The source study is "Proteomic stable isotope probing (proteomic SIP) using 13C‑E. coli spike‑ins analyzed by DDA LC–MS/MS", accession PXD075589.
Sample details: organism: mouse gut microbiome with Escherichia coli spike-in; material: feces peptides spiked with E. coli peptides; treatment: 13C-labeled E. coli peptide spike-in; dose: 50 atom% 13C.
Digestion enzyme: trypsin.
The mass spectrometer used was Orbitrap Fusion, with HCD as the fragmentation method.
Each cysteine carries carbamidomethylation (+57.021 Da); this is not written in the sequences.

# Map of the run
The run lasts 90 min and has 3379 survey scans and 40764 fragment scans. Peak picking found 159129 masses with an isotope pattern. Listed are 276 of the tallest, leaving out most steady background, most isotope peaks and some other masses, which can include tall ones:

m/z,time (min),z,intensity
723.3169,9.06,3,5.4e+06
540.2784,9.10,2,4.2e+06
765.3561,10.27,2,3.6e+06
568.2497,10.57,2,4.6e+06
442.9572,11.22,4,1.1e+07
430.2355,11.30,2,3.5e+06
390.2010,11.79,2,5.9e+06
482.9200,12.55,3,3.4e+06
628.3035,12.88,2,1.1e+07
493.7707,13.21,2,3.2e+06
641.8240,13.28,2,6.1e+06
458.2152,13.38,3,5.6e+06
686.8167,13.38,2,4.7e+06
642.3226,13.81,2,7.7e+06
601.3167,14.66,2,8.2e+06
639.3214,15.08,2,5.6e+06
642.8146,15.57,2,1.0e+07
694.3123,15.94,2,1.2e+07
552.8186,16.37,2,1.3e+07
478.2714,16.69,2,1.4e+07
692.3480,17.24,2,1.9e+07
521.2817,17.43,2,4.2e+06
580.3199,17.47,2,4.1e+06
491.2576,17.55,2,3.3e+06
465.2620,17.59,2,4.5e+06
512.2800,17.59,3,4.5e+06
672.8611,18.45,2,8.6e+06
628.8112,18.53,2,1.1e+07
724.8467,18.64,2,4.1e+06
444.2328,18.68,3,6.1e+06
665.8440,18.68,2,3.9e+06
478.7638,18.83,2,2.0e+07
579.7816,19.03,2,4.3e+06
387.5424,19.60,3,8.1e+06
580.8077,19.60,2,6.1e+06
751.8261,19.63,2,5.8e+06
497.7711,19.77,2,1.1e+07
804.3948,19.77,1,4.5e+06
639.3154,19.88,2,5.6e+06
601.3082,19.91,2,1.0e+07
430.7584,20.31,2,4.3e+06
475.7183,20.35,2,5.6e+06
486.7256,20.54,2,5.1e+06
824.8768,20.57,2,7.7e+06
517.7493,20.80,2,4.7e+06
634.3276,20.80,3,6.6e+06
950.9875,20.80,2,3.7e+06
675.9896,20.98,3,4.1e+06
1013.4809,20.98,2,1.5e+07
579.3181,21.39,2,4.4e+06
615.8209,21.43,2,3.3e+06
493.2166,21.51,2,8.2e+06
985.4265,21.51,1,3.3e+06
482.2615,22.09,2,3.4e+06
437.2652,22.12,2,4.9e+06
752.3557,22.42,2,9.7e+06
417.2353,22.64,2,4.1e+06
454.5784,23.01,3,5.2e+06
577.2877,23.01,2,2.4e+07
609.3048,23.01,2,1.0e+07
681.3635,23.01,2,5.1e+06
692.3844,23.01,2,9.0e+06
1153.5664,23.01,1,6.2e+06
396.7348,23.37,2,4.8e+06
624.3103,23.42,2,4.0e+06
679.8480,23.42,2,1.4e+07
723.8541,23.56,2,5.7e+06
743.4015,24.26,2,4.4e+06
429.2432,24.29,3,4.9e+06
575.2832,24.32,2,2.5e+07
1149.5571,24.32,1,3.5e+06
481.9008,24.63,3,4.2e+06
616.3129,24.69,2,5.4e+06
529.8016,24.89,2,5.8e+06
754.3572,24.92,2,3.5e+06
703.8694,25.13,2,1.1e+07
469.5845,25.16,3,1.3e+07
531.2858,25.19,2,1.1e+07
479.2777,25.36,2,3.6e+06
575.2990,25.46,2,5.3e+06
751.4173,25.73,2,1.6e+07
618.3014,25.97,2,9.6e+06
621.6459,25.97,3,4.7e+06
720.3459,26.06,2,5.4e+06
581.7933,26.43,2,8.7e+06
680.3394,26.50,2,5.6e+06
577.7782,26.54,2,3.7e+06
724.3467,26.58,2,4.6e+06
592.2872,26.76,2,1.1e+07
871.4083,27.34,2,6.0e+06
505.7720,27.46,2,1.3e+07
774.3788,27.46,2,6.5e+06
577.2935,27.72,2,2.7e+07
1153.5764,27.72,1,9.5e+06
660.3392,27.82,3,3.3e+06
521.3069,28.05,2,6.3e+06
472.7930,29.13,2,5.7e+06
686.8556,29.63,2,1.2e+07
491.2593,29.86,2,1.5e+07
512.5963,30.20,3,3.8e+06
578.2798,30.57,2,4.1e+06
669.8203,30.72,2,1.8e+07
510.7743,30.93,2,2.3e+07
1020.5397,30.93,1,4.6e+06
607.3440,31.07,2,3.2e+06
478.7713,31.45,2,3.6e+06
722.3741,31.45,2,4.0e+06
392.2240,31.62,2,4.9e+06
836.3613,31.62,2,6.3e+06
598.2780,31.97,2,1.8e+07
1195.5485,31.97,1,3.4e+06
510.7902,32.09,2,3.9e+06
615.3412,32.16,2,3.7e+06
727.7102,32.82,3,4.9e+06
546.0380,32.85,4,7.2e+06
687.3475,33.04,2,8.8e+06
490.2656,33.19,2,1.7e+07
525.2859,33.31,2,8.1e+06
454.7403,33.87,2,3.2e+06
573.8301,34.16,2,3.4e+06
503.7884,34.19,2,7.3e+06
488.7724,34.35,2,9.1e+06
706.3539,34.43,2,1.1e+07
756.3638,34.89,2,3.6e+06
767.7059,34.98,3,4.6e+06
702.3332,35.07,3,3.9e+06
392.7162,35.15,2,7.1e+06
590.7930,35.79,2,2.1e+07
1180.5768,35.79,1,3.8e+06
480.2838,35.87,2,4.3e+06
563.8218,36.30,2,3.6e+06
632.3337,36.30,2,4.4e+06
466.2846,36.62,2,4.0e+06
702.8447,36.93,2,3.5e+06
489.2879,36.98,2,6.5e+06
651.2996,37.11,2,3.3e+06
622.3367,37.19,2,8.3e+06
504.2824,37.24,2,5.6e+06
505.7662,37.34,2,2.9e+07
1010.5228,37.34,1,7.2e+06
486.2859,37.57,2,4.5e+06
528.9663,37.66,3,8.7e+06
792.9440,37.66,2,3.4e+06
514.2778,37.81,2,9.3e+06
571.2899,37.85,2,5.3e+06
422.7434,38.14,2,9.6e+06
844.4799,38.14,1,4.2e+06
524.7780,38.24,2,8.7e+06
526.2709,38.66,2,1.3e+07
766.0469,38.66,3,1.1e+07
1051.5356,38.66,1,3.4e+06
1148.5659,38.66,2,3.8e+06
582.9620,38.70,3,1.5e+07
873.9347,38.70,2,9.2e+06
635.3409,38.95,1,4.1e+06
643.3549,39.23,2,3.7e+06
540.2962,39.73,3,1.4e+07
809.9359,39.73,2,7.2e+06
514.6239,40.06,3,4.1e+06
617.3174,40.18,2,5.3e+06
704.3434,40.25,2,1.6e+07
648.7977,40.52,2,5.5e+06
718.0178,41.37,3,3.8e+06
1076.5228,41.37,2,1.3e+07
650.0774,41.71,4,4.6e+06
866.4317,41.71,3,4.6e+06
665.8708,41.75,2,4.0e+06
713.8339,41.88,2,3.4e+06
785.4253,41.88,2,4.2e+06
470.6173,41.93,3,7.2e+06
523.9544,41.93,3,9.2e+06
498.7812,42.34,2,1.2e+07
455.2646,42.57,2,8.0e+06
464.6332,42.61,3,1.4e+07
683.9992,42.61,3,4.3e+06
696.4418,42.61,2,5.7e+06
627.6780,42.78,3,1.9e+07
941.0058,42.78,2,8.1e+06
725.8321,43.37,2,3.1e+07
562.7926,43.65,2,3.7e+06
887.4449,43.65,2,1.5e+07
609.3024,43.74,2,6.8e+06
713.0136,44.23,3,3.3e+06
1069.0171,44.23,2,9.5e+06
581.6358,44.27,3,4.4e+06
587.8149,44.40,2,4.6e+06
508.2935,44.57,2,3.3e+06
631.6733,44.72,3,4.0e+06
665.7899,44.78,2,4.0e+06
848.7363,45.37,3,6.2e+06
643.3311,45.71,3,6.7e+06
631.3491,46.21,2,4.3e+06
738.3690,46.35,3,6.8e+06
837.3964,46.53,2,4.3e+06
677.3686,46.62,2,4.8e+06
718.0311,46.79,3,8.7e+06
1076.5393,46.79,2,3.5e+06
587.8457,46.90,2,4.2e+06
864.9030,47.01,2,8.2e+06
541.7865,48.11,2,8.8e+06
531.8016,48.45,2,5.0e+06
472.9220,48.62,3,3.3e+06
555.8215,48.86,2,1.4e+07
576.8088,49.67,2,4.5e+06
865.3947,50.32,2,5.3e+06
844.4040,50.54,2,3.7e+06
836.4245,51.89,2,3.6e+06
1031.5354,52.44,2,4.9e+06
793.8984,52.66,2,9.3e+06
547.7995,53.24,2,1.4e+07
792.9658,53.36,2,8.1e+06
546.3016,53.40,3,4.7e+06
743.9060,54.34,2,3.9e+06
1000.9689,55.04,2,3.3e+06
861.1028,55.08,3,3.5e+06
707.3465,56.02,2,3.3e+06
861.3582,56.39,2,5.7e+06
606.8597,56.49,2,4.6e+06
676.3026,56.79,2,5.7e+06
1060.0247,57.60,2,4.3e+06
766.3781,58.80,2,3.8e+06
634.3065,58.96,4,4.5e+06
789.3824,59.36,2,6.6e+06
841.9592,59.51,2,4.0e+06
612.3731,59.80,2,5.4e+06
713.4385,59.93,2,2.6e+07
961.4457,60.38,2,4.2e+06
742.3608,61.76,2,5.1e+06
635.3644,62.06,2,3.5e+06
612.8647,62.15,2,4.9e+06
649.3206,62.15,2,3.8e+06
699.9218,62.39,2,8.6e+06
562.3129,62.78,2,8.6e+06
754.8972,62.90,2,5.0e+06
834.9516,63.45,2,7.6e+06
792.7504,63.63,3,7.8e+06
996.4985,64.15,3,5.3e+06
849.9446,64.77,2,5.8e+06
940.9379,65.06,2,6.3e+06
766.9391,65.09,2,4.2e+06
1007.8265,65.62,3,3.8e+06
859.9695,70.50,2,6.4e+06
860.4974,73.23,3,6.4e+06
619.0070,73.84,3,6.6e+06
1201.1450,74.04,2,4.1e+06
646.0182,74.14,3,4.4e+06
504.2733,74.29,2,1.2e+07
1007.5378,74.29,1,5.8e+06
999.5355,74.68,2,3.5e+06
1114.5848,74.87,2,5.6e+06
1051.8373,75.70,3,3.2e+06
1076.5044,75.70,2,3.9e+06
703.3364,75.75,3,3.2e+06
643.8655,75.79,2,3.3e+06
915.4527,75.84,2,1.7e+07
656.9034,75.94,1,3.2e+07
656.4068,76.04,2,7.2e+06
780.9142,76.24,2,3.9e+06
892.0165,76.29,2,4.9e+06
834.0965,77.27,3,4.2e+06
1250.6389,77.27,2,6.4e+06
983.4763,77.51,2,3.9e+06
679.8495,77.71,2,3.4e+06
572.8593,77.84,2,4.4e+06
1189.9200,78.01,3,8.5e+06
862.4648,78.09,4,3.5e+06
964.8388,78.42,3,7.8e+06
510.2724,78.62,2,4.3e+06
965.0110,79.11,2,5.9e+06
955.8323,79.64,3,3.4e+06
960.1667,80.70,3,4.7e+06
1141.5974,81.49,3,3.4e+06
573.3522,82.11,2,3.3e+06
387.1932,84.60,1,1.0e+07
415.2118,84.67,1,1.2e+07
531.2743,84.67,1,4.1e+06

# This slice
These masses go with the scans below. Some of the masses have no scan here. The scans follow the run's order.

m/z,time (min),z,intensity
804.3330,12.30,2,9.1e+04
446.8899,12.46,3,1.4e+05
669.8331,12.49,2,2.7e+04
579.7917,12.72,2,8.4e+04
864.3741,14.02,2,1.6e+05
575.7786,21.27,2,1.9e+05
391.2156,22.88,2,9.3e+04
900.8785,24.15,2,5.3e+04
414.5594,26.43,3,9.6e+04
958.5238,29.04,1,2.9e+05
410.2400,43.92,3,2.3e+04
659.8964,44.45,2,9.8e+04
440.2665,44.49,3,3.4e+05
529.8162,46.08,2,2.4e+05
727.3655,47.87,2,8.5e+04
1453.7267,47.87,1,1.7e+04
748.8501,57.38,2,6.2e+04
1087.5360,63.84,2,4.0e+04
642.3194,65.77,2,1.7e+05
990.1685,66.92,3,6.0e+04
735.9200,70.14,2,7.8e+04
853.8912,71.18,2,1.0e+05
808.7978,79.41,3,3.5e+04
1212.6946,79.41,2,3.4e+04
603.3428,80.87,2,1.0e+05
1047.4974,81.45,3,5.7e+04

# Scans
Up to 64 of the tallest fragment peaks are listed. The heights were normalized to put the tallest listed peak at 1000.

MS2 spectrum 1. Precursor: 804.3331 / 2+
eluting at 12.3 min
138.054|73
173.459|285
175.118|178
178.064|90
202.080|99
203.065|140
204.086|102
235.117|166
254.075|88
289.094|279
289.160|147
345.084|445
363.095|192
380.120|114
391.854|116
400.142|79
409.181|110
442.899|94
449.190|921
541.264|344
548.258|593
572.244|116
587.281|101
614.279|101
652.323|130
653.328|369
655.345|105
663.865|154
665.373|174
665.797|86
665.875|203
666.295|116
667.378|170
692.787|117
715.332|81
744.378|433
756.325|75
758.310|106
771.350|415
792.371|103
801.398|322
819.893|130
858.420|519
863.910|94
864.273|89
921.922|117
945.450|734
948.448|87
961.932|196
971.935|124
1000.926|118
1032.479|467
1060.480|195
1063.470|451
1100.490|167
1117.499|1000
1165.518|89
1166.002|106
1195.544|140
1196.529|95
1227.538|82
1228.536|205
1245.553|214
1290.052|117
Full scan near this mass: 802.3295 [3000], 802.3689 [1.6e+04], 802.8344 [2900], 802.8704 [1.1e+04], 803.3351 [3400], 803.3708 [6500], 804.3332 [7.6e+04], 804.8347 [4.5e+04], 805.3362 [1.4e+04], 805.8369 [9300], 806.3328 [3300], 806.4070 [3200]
Putative peptide: DSCQGDSGGPVVCNR
Est. probability: 0.99
Assignments:
175.118,y1
289.160,y2
449.190,y3
548.258,y4
744.378,y6
801.398,y7
858.420,y8
945.450,y9
1060.480,y10
1117.499,y11
1245.553,y12
203.065,b2
363.095,b3
864.273,b9
1227.538,y12-H2O
1228.536,y12-NH3
614.279,y12-H2O++
345.084,b3-H2O
202.080,int(SGG)
289.094,int(CQ)

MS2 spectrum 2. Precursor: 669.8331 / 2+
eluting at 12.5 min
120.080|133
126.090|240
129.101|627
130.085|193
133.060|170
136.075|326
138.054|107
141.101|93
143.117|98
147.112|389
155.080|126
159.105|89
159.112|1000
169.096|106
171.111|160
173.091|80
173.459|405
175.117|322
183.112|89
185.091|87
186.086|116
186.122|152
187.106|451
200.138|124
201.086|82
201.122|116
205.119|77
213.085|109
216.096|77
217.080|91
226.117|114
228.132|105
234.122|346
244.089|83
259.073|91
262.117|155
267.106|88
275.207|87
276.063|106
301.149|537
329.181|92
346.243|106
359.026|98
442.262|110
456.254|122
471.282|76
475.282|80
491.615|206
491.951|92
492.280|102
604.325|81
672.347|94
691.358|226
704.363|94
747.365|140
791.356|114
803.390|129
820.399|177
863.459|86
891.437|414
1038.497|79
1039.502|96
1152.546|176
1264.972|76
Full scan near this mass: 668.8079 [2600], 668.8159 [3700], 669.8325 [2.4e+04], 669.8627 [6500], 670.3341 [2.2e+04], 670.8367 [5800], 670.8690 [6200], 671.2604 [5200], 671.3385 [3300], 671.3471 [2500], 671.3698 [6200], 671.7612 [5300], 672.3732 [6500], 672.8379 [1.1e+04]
Putative peptide: SVNFAESEEAKK
Est. probability: 0.99
Assignments:
147.112,y1
275.207,y2
346.243,y3
475.282,y4
604.325,y5
691.358,y6
820.399,y7
891.437,y8
1038.497,y9
1152.546,y10
187.106,b2
301.149,b3
129.101,y1-H2O
130.085,y1-NH3
169.096,b2-H2O
159.112,a2
329.181,int(EAK)
120.080,imm. F
1039.502,y9 M+1

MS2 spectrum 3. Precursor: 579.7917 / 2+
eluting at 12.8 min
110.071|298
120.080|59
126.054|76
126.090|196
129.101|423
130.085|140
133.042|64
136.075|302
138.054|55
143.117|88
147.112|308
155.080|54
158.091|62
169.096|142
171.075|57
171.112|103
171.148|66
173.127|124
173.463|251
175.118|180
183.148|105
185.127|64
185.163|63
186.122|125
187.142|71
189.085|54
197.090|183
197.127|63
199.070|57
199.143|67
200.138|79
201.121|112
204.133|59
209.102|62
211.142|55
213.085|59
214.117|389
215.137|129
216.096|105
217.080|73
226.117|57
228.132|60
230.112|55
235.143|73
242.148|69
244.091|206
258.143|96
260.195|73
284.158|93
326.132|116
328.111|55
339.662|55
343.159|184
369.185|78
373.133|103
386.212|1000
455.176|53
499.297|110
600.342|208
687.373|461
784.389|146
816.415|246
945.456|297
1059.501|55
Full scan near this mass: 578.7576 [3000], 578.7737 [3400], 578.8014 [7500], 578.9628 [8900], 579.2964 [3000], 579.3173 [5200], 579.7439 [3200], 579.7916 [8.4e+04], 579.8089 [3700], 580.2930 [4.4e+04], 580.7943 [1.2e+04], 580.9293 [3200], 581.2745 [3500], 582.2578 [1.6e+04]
Putative peptide: VNEESTIPNR
Est. probability: 0.99
Assignments:
175.118,y1
386.212,y3
499.297,y4
600.342,y5
687.373,y6
816.415,y7
945.456,y8
1059.501,y9
214.117,b2
343.159,b3
158.091,y1-NH3
369.185,y3-NH3
197.090,b2-NH3
326.132,b3-NH3
455.176,b4-NH3
186.122,a2
171.075,int(ST-H2O)
183.148,int(IP-CO)
187.142,int(TI-CO)
189.085,int(ST)
197.127,int(TI-H2O)
199.070,int(ES-H2O)
211.142,int(IP)
215.137,int(TI)
216.096,int(NE-CO)
217.080,int(ES)
244.091,int(NE)
373.133,int(NEE)

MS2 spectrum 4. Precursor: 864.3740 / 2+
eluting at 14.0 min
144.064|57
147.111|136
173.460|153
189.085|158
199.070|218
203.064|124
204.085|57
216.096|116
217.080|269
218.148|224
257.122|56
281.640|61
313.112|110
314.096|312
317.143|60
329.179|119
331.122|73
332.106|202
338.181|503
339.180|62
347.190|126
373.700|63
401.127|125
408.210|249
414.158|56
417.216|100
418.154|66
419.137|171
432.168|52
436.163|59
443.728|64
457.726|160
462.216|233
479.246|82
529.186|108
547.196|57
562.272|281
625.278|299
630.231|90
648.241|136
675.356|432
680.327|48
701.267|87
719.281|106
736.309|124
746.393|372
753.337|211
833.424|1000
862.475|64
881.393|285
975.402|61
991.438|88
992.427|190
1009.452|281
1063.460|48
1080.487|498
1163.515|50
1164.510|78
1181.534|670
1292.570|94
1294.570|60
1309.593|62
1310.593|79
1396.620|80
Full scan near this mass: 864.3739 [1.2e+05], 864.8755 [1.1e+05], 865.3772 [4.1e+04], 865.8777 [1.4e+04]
Putative peptide: DTDSQTAQQQYDEAK
Est. probability: 0.99
Assignments:
147.111,y1
218.148,y2
347.190,y3
462.216,y4
625.278,y5
753.337,y6
881.393,y7
1009.452,y8
1080.487,y9
1181.534,y10
1309.593,y11
1396.620,y12
217.080,b2
332.106,b3
419.137,b4
547.196,b5
648.241,b6
719.281,b7
975.402,b9
329.179,y3-H2O
736.309,y6-NH3
991.438,y8-H2O
992.427,y8-NH3
1063.460,y9-NH3
1163.515,y10-H2O
1164.510,y10-NH3
1292.570,y11-NH3
199.070,b2-H2O
314.096,b3-H2O
401.127,b4-H2O
529.186,b5-H2O
630.231,b6-H2O
701.267,b7-H2O
189.085,a2
203.064,int(DS)
216.096,int(SQ)
257.122,int(QQ)
313.112,int(DSQ-H2O)
317.143,int(SQT)
331.122,int(DSQ)
432.168,int(TDSQ)
1310.593,y11 M+1

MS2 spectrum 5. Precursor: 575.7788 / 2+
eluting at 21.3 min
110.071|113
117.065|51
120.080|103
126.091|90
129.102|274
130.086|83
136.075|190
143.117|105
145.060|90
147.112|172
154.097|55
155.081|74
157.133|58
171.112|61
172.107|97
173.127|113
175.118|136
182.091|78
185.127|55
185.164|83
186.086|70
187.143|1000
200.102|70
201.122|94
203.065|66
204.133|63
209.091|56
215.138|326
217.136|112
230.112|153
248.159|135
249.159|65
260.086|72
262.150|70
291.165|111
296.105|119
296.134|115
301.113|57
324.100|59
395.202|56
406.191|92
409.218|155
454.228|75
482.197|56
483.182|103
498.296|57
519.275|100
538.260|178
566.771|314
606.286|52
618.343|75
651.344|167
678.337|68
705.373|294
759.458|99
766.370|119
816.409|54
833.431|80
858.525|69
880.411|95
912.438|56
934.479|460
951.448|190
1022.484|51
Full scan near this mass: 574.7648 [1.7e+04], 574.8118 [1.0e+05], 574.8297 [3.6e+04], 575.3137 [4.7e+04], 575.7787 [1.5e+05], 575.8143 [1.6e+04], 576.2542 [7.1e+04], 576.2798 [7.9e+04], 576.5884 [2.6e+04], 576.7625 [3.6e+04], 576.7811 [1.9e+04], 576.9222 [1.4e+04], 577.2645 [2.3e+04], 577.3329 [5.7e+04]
Putative peptide: QAANDLEFSR
Est. probability: 0.99
Assignments:
175.118,y1
262.150,y2
409.218,y3
538.260,y4
651.344,y5
766.370,y6
880.411,y7
951.448,y8
1022.484,y9
200.102,b2
182.091,b2-H2O
482.197,b5-H2O
483.182,b5-NH3
172.107,a2
566.771,parent-H2O++
301.113,int(AND)
120.080,imm. F

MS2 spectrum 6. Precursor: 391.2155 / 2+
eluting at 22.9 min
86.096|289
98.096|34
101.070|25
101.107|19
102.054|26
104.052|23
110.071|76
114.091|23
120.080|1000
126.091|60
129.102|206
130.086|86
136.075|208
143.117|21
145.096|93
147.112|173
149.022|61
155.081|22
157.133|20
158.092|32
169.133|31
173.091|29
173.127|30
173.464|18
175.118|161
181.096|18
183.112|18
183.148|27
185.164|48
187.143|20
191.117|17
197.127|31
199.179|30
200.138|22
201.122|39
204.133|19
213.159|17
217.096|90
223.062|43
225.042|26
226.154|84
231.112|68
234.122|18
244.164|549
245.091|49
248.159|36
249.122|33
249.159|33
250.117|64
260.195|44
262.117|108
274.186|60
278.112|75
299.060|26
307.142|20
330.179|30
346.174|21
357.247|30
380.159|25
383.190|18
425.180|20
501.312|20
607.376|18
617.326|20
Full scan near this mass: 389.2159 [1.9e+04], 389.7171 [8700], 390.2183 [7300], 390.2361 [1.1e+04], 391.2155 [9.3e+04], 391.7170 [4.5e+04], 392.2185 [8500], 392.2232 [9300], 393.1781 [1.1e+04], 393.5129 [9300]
Putative peptide: FGGYLPK
Est. probability: 0.50
Assignments:
147.112,y1
244.164,y2
357.247,y3
262.117,b3
425.180,b4
129.102,y1-H2O
130.086,y1-NH3
226.154,y2-H2O
617.326,y6-NH3
234.122,a3
278.112,int(GGY)
86.096,imm. L/I
101.107,imm. K
120.080,imm. F
136.075,imm. Y

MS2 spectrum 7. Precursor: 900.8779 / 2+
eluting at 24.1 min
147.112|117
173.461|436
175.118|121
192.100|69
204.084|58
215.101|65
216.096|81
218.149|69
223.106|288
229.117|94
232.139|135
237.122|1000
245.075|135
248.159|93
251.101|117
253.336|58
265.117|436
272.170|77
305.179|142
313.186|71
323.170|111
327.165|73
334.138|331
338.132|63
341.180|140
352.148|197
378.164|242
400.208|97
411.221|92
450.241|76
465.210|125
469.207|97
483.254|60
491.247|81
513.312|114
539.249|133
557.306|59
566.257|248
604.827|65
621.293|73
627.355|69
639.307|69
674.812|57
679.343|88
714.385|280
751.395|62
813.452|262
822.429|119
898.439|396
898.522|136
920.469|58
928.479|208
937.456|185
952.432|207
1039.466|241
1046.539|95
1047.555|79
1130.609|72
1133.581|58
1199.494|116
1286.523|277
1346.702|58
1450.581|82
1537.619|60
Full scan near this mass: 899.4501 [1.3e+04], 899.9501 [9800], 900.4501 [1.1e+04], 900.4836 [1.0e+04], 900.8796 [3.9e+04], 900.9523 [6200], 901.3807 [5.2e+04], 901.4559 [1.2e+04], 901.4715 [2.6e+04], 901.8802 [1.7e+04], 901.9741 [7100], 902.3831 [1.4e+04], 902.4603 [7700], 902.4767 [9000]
Putative peptide: TYSYSCSGSEITCSAK
Est. probability: 0.99
Assignments:
147.112,y1
218.149,y2
305.179,y3
465.210,y4
566.257,y5
679.343,y6
952.432,y9
1039.466,y10
1199.494,y11
1286.523,y12
265.117,b2
352.148,b3
334.138,b3-H2O
237.122,a2
338.132,int(SYS)

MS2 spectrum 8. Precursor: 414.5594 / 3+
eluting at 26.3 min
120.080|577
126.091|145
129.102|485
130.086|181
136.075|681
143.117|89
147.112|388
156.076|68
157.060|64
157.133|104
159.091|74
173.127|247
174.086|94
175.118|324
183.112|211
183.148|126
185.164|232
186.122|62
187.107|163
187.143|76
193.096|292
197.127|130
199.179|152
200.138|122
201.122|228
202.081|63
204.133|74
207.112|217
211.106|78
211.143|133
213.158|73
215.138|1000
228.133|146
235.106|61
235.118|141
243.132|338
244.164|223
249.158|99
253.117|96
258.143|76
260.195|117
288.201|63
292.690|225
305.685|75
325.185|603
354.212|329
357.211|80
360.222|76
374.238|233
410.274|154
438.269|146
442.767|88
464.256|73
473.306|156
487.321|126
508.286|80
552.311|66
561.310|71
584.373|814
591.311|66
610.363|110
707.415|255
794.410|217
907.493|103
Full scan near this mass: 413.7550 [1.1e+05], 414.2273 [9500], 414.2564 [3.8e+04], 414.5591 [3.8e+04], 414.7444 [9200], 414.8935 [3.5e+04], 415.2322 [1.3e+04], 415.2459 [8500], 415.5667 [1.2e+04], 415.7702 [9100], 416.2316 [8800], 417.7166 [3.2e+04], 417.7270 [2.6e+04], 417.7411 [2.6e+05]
Putative peptide: NSIGYPHLNVK
Est. probability: 0.99
Assignments:
147.112,y1
360.222,y3
473.306,y4
610.363,y5
305.685,y5++
707.415,y6
354.212,y6++
464.256,y8++
202.081,b2
129.102,y1-H2O
130.086,y1-NH3
174.086,a2
136.075,imm. Y

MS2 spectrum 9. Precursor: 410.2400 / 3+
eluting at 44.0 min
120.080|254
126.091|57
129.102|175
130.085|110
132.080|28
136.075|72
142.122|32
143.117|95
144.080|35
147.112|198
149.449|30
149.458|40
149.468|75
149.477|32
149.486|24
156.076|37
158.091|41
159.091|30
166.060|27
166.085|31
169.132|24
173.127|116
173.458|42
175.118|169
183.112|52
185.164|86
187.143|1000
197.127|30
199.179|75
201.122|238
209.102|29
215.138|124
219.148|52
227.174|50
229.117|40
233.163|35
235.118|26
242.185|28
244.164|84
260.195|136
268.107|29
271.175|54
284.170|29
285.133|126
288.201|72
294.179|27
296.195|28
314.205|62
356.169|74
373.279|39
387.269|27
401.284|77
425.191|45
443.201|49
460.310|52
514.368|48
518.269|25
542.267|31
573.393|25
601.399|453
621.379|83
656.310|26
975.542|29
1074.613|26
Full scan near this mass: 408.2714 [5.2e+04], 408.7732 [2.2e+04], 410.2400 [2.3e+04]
Putative peptide: FHASVNLSILK
Est. probability: 0.99
Assignments:
147.112,y1
260.195,y2
373.279,y3
187.143,y3++
460.310,y4
573.393,y5
285.133,b2
356.169,b3
443.201,b4
542.267,b5
656.310,b6
129.102,y1-H2O
130.085,y1-NH3
242.185,y2-H2O
425.191,b4-H2O
173.127,int(LS-CO)
183.112,int(LS-H2O)
199.179,int(IL-CO)
201.122,int(LS)
209.102,int(HA)
227.174,int(IL)
296.195,int(LSI-H2O)
314.205,int(LSI)
120.080,imm. F

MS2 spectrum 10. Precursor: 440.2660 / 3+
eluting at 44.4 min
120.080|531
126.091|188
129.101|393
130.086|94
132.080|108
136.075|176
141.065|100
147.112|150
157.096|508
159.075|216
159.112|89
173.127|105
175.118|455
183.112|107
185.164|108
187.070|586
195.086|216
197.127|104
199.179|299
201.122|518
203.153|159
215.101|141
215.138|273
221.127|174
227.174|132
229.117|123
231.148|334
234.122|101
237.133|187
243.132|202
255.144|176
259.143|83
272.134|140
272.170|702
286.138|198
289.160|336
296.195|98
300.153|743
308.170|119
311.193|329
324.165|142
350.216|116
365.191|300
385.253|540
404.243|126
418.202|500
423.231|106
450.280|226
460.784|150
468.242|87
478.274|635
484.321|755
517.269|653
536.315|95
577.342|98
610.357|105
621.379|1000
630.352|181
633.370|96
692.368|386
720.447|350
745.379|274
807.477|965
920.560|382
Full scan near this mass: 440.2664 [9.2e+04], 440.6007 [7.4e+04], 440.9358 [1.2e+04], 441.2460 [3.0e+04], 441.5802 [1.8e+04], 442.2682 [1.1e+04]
Putative peptide: VGELISVHVIPR
Est. probability: 0.99
Assignments:
175.118,y1
272.170,y2
385.253,y3
484.321,y4
621.379,y5
311.193,y5++
720.447,y6
807.477,y7
404.243,y7++
920.560,y8
460.784,y8++
610.357,y11++
157.096,b2
286.138,b3
255.144,y2-NH3
129.101,a2
300.153,int(GEL)
324.165,int(SVH)
350.216,int(HVI)
423.231,int(SVHV)

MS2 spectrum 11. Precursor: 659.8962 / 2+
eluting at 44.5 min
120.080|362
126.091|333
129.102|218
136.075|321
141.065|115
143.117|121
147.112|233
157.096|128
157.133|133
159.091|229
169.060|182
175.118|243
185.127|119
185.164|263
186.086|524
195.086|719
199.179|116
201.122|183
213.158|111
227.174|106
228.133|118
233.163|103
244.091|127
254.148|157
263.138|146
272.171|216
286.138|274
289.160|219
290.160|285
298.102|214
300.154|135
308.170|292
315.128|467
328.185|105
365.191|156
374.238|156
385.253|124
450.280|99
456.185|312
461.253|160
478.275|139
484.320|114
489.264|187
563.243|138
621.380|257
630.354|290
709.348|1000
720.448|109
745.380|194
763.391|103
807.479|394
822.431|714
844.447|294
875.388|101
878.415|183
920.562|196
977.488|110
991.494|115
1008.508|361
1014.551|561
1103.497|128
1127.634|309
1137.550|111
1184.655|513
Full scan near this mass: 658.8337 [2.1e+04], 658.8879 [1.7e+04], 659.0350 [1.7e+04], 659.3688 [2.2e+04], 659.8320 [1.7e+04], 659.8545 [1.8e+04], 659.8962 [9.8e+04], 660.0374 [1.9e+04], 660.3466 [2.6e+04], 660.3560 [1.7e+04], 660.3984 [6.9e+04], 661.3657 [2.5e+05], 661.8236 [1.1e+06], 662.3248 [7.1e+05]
Same neutral mass as scan 10, at another charge and at about the same time. The peaks in common include scan 10's y1, y2, y3, y4, y5, y6, y7 and y8.
Putative peptide: VGELISVHVIPR
Est. probability: 0.85
Assignments:
175.118,y1
272.171,y2
385.253,y3
484.320,y4
621.380,y5
720.448,y6
807.479,y7
920.562,y8
157.096,b2
286.138,b3
129.102,a2

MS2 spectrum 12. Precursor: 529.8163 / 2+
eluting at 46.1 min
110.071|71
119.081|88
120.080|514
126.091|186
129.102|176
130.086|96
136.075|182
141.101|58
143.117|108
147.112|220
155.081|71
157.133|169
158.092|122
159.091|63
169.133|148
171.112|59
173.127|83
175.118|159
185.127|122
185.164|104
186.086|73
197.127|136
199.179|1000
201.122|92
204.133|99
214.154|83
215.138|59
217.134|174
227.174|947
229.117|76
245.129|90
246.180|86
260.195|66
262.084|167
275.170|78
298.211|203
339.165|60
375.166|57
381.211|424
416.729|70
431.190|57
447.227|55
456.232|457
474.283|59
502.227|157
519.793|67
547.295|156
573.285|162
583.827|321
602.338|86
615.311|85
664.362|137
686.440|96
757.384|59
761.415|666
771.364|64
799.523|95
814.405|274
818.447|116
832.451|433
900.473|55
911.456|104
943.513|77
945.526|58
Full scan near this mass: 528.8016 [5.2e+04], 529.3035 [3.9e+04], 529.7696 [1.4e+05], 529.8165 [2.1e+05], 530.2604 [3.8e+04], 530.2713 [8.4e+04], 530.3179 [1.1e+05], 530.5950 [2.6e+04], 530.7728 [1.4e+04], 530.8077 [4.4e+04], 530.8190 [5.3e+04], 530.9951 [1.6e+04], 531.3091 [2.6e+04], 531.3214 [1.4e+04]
Putative peptide: LLAWLESVK
Est. probability: 0.60
Assignments:
147.112,y1
246.180,y2
761.415,y6
381.211,y6++
832.451,y7
416.729,y7++
945.526,y8
227.174,b2
298.211,b3
129.102,y1-H2O
130.086,y1-NH3
199.179,a2
159.091,imm. W

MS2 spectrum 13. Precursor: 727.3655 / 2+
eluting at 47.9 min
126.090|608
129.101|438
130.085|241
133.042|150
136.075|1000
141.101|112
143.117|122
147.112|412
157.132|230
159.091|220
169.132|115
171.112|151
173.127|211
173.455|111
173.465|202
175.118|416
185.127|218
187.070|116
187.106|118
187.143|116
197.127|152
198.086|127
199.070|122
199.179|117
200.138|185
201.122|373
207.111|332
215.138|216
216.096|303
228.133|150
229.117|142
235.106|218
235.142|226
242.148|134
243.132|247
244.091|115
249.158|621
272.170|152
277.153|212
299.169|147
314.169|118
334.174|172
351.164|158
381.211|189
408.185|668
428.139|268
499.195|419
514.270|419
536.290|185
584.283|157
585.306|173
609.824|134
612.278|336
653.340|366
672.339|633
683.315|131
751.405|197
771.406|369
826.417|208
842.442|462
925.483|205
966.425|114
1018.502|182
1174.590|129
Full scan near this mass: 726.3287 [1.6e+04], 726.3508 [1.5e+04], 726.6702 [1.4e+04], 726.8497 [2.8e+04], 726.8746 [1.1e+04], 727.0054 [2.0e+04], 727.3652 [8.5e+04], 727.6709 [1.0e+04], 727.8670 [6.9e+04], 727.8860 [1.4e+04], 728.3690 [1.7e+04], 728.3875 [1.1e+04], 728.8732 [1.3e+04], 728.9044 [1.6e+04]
Putative peptide: (pyro)-QLGCGLAVSAPGNAR
Est. probability: 0.99
Assignments:
175.118,y1
514.270,y5
585.306,y6
672.339,y7
771.406,y8
842.442,y9
499.195,b5
612.278,b6
683.315,b7
207.111,b2-H2O
197.127,a2
584.283,a6
242.148,int(GLA)
133.042,imm. C(cam)

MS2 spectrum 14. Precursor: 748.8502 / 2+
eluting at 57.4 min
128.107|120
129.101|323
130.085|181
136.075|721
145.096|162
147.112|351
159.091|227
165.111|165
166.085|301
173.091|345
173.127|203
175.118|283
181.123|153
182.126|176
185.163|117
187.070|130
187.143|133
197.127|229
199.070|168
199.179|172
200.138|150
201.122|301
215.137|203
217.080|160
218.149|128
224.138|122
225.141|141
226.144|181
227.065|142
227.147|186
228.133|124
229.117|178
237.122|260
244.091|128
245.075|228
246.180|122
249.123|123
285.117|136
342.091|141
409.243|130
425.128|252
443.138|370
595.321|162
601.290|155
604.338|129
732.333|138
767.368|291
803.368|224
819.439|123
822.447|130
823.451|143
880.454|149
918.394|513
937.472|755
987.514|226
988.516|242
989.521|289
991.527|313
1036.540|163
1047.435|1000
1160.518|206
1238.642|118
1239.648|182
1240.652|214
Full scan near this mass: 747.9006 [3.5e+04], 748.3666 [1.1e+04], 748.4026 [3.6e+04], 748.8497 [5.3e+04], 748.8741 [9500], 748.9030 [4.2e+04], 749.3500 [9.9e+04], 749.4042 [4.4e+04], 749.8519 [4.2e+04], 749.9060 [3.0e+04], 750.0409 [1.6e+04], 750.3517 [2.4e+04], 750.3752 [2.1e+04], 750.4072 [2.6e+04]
Putative peptide: EDDTVGLGDWYVK
Est. probability: 0.99
Assignments:
147.112,y1
246.180,y2
409.243,y3
595.321,y4
767.368,y6
880.454,y7
937.472,y8
1036.540,y9
245.075,b2
129.101,y1-H2O
130.085,y1-NH3
227.065,b2-H2O
342.091,b3-H2O
443.138,b4-H2O
217.080,a2
228.133,int(GLG)
136.075,imm. Y
159.091,imm. W

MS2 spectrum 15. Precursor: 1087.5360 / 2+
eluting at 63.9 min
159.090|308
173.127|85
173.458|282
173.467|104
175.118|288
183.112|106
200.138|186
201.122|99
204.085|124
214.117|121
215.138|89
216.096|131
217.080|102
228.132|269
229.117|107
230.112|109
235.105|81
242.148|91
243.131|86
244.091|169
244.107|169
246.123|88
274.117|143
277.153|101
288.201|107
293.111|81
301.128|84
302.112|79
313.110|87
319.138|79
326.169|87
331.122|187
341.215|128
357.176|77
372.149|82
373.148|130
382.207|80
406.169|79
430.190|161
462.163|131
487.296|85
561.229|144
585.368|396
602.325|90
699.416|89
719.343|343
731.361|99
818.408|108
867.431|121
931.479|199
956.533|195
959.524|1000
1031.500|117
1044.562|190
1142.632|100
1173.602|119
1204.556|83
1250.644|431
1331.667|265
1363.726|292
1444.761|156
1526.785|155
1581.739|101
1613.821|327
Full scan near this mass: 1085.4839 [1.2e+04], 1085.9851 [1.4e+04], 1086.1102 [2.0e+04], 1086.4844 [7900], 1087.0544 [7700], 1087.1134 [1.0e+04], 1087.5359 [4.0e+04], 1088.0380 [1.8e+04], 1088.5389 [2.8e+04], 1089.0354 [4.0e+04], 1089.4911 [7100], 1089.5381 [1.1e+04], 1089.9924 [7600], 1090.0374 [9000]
Putative peptide: MSENVSYLYQPYNPSILR
Est. probability: 0.99
Assignments:
175.118,y1
288.201,y2
585.368,y5
699.416,y6
959.524,y8
1250.644,y10
1363.726,y11
1526.785,y12
1613.821,y13
462.163,b4
561.229,b5
313.110,int(SEN-H2O)
331.122,int(SEN)
430.190,int(SENV)
Apparently also in the isolation window: WNTDNTLGTEITVEDQLAR, 2+, precursor 1088.53. Ions: b2 301.128, y4 487.296, y5 602.325, y6 731.361, y8 931.479, y9 1044.562, y10 1173.602, y12 1331.667, y13 1444.761

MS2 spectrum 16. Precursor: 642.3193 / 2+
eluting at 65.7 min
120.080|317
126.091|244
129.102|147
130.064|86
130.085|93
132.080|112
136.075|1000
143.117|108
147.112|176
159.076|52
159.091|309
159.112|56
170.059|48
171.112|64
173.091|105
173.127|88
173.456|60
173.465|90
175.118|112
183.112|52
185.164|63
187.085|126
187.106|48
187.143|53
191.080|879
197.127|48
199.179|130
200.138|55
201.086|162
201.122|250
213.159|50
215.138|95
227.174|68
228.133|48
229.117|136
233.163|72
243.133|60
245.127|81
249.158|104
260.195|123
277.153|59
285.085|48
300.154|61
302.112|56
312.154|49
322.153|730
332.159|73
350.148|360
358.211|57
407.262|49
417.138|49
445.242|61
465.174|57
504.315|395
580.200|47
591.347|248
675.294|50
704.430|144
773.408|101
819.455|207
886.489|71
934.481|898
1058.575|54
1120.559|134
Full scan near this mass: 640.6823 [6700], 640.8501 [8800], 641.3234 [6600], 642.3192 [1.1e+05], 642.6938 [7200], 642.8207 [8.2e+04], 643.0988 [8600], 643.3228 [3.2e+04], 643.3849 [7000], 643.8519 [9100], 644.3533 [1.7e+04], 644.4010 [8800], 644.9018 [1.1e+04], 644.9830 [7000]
Putative peptide: YWDDISPFIK
Est. probability: 0.65
Alternatives: YWDDLSPFIK, 0.30
These differ only by I and L, which have the same mass.
Assignments (first sequence):
147.112,y1
260.195,y2
407.262,y3
504.315,y4
591.347,y5
704.430,y6
819.455,y7
934.481,y8
1120.559,y9
350.148,b2
465.174,b3
580.200,b4
129.102,y1-H2O
130.085,y1-NH3
322.153,a2
173.127,int(IS-CO)
183.112,int(IS-H2O)
201.122,int(IS)
229.117,int(DI)
245.127,int(PF)
302.112,int(WD)
332.159,int(SPF)
358.211,int(PFI)
417.138,int(WDD)
445.242,int(ISPF)
120.080,imm. F
136.075,imm. Y
159.091,imm. W

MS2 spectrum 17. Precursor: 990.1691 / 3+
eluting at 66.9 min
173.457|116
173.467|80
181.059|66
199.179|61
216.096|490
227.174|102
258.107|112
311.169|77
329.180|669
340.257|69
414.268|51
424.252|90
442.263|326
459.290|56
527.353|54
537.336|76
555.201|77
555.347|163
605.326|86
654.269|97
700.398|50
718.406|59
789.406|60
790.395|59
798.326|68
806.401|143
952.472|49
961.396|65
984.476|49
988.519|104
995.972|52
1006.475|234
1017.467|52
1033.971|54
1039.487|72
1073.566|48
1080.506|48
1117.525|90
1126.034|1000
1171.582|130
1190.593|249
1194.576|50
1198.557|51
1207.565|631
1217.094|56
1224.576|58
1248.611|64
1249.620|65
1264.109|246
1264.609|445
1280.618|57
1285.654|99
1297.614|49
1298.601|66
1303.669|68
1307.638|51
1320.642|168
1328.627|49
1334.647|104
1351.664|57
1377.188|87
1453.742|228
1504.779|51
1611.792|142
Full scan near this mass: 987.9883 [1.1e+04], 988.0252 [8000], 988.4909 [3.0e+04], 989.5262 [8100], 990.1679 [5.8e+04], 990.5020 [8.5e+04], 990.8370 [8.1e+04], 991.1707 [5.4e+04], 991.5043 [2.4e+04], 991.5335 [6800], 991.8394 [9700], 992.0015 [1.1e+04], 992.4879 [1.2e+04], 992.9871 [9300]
Putative peptide: SQLLLYPYGYTSEPAPDKEELDQLAK
Est. probability: 0.90
Assignments:
459.290,y4
1073.566,y9
1285.654,y11
1453.742,y13
995.972,y18++
1126.034,y20++
1207.565,y21++
1264.109,y22++
1320.642,y23++
1377.188,y24++
216.096,b2
329.180,b3
442.263,b4
555.347,b5
718.406,b6
1171.582,y10-NH3
1117.525,y20-NH3++
1198.557,y21-H2O++
311.169,b3-H2O
424.252,b4-H2O
537.336,b5-H2O
700.398,b6-H2O
414.268,a4
527.353,a5
984.476,parent-NH3+++
199.179,int(LL-CO)
227.174,int(LL)
340.257,int(LLL)
1264.609,y22++ M+1

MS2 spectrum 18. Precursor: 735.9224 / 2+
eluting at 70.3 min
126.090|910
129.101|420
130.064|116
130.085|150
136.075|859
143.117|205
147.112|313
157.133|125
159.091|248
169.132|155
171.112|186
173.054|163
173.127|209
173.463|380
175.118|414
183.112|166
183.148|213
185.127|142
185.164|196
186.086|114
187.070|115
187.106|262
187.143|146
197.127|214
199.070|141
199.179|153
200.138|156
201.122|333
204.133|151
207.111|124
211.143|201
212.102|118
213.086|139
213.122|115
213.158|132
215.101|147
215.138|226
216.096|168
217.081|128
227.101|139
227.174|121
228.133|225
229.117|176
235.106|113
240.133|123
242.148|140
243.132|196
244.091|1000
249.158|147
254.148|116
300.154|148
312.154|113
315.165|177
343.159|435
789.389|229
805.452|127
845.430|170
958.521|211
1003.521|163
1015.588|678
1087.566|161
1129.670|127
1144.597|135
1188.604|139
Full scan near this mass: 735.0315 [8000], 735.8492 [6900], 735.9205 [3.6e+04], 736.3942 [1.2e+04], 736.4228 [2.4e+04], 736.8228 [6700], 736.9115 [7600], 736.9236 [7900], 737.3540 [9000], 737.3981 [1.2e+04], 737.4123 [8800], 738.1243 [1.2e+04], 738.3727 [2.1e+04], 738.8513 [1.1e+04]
Putative peptide: DGAVLPIIQVNGFK
Est. probability: 0.90
Assignments:
147.112,y1
805.452,y7
1015.588,y9
173.054,b2
244.091,b3
343.159,b4
129.101,y1-H2O
130.085,y1-NH3
216.096,a3
315.165,a4
228.133,int(GAV)

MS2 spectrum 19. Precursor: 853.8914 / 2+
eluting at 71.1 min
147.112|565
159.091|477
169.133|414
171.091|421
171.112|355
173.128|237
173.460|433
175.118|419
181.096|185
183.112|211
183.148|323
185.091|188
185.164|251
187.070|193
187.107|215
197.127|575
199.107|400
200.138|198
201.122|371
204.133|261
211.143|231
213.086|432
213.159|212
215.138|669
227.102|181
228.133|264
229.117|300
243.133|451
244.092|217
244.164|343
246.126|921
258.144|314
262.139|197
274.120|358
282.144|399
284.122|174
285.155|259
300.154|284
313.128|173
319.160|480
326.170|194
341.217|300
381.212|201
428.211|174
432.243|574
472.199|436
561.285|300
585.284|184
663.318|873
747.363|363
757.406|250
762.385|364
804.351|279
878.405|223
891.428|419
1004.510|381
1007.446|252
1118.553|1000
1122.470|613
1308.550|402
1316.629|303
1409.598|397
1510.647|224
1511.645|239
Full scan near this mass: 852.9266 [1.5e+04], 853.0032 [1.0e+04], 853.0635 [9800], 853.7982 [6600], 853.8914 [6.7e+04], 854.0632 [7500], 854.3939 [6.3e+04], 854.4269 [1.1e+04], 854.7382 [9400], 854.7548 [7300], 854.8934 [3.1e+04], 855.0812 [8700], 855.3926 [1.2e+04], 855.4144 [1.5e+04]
Putative peptide: VPTTWDEMWELGDK
Est. probability: 0.99
Assignments:
147.112,y1
262.139,y2
319.160,y3
432.243,y4
561.285,y5
747.363,y6
878.405,y7
1007.446,y8
1122.470,y9
1308.550,y10
1409.598,y11
1510.647,y12
804.351,y13++
197.127,b2
381.212,b4-H2O
169.133,a2
282.144,int(PTT-H2O)
300.154,int(PTT)
159.091,imm. W
1511.645,y12 M+1

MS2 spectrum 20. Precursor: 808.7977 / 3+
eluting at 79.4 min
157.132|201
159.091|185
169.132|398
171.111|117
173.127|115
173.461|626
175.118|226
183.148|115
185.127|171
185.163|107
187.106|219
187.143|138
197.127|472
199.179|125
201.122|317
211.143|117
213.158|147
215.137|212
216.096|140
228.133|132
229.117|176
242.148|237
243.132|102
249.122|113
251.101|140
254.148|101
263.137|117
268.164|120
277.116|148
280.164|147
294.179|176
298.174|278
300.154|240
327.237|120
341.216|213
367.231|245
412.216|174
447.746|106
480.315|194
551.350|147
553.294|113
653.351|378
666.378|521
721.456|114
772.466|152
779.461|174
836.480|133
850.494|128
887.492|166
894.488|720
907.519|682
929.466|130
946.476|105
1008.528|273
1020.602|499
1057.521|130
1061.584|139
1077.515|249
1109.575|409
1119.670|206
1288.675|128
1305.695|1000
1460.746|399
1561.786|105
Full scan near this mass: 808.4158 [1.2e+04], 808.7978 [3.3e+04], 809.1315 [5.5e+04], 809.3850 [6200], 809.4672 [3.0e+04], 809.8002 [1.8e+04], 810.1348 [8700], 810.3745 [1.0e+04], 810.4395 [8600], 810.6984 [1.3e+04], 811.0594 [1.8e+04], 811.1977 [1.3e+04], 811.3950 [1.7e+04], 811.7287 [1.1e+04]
Putative peptide: IADPLGVIAGIVPVTNPTSTTIFK
Est. probability: 0.99
Assignments:
294.179,y2
894.488,y8
447.746,y8++
1008.528,y9
1109.575,y10
1305.695,y12
653.351,y12++
185.127,b2
300.154,b3
666.378,b7
779.461,b8
850.494,b9
907.519,b10
1020.602,b11
1119.670,b12
1288.675,y12-NH3
157.132,a2
169.132,int(VP-CO)
171.111,int(LG)
173.127,int(VT-CO)
183.148,int(PL-CO)
185.163,int(VI-CO)
187.143,int(TI-CO)
197.127,int(VP)
201.122,int(VT)
211.143,int(PL)
213.158,int(VI)
215.137,int(TI)
216.096,int(TN)
242.148,int(IAG)
268.164,int(PLG)
280.164,int(PVT-H2O)
298.174,int(PVT)
341.216,int(GVIA)
367.231,int(PLGV)
412.216,int(PVTN)
480.315,int(PLGVI)
551.350,int(PLGVIA)

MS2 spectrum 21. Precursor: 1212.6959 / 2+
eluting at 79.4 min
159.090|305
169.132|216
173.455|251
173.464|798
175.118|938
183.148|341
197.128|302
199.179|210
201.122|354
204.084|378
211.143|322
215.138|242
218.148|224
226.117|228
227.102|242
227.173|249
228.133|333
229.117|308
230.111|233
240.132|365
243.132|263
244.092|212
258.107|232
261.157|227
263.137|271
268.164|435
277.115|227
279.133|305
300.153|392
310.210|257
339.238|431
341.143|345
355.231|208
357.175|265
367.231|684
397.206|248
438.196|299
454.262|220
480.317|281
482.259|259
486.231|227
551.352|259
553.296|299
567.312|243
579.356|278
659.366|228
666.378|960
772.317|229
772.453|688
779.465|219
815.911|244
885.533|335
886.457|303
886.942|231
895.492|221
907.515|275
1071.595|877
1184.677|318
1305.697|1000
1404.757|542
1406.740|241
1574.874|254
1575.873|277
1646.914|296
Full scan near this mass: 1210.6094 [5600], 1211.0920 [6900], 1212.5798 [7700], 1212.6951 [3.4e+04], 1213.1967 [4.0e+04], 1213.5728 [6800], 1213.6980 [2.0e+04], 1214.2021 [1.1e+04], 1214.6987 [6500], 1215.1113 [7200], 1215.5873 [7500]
The same neutral mass as scan 20, at another charge and at about the same time. Recurring here: that scan's b3, b7, b8, b10 and y12.
Putative peptide: IADPLGVIAGIVPVTNPTSTTIFK
Est. probability: 0.90
Assignments:
1305.697,y12
1404.757,y13
1574.874,y15
300.153,b3
397.206,b4
567.312,b6
666.378,b7
779.465,b8
907.515,b10
1575.873,y15 M+1

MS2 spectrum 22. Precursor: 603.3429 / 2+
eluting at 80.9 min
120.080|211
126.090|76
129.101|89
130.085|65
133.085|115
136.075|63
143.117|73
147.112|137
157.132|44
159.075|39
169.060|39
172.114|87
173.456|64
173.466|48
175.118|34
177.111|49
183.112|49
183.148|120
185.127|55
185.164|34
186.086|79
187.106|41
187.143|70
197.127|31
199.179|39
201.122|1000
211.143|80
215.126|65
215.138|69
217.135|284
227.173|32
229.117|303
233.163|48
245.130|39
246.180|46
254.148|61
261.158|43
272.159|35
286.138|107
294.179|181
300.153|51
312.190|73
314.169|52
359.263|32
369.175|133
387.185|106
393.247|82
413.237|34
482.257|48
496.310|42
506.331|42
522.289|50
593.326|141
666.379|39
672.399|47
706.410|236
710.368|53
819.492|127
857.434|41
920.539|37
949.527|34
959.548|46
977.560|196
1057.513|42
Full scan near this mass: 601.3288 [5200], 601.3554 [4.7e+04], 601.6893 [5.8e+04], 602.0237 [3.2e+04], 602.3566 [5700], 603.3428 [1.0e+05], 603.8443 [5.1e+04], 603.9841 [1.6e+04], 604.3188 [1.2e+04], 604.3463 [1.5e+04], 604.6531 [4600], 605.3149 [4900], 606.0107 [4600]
Putative peptide: DLGTIIAEVFK
Est. probability: 0.99
Assignments:
147.112,y1
294.179,y2
393.247,y3
522.289,y4
593.326,y5
706.410,y6
819.492,y7
920.539,y8
977.560,y9
229.117,b2
286.138,b3
387.185,b4
129.101,y1-H2O
130.085,y1-NH3
959.548,y9-H2O
369.175,b4-H2O
482.257,b5-H2O
666.379,b7-H2O
201.122,a2
157.132,int(IA-CO)
159.075,int(GT)
185.127,int(IA)
187.143,int(TI-CO)
197.127,int(TI-H2O)
199.179,int(II-CO)
215.138,int(TI)
227.173,int(II)
254.148,int(LGT-H2O)
272.159,int(LGT)
300.153,int(AEV)
314.169,int(IAE)
413.237,int(IAEV)
120.080,imm. F

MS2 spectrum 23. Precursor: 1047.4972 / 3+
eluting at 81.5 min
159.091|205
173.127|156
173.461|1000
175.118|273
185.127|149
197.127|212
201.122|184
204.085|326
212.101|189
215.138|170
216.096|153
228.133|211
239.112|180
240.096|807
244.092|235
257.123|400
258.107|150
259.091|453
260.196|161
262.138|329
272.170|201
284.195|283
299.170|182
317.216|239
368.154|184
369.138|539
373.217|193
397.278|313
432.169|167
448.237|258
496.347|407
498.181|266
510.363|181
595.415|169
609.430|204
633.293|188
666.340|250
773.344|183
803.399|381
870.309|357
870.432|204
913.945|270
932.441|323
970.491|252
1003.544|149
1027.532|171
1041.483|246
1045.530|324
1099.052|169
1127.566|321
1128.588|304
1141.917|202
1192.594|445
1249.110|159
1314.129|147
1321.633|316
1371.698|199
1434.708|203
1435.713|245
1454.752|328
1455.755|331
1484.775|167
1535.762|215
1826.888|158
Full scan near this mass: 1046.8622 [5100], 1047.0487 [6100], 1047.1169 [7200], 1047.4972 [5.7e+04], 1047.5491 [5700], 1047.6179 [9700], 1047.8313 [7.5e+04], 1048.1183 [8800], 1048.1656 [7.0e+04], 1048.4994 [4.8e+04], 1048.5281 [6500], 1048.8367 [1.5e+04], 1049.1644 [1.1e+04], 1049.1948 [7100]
Putative peptide: QQEEENEGGSILSGFTLEFLEHAFSVDK
Est. probability: 0.99
Assignments:
262.138,y2
448.237,y4
666.340,y6
803.399,y7
932.441,y8
1045.530,y9
1192.594,y10
1321.633,y11
1434.708,y12
1535.762,y13
870.432,y15++
1826.888,y16
913.945,y16++
970.491,y17++
1099.052,y20++
1127.566,y21++
1249.110,y23++
257.123,b2
239.112,b2-H2O
240.096,b2-NH3
368.154,b3-H2O
369.138,b3-NH3
498.181,b4-NH3
870.309,b7-NH3
1041.483,parent-H2O+++
173.127,int(SI-CO)
197.127,int(TL-H2O)
201.122,int(SI)
215.138,int(TL)
216.096,int(EN-CO)
244.092,int(EN)
258.107,int(QE)
259.091,int(EE)
1435.713,y12 M+1

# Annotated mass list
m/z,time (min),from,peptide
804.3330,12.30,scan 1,DSCQGDSGGPVVCNR
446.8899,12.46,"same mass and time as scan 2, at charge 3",SVNFAESEEAKK
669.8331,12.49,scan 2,SVNFAESEEAKK
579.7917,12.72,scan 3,VNEESTIPNR
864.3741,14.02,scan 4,DTDSQTAQQQYDEAK
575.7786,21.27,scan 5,QAANDLEFSR
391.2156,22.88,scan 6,FGGYLPK (only a guess)
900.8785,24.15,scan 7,TYSYSCSGSEITCSAK
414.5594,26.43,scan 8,NSIGYPHLNVK
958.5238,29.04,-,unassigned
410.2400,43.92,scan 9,FHASVNLSILK
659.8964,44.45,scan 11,VGELISVHVIPR
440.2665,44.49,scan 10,VGELISVHVIPR
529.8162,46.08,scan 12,LLAWLESVK (uncertain)
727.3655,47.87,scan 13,(pyro)-QLGCGLAVSAPGNAR
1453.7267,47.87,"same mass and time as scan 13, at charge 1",(pyro)-QLGCGLAVSAPGNAR
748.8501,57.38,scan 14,EDDTVGLGDWYVK
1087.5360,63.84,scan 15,MSENVSYLYQPYNPSILR
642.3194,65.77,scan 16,YWDDISPFIK (I or L uncertain)
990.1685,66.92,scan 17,SQLLLYPYGYTSEPAPDKEELDQLAK
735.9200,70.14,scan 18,DGAVLPIIQVNGFK
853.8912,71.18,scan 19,VPTTWDEMWELGDK
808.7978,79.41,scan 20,IADPLGVIAGIVPVTNPTSTTIFK
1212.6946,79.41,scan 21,IADPLGVIAGIVPVTNPTSTTIFK
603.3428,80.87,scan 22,DLGTIIAEVFK
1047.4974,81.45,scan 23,QQEEENEGGSILSGFTLEFLEHAFSVDK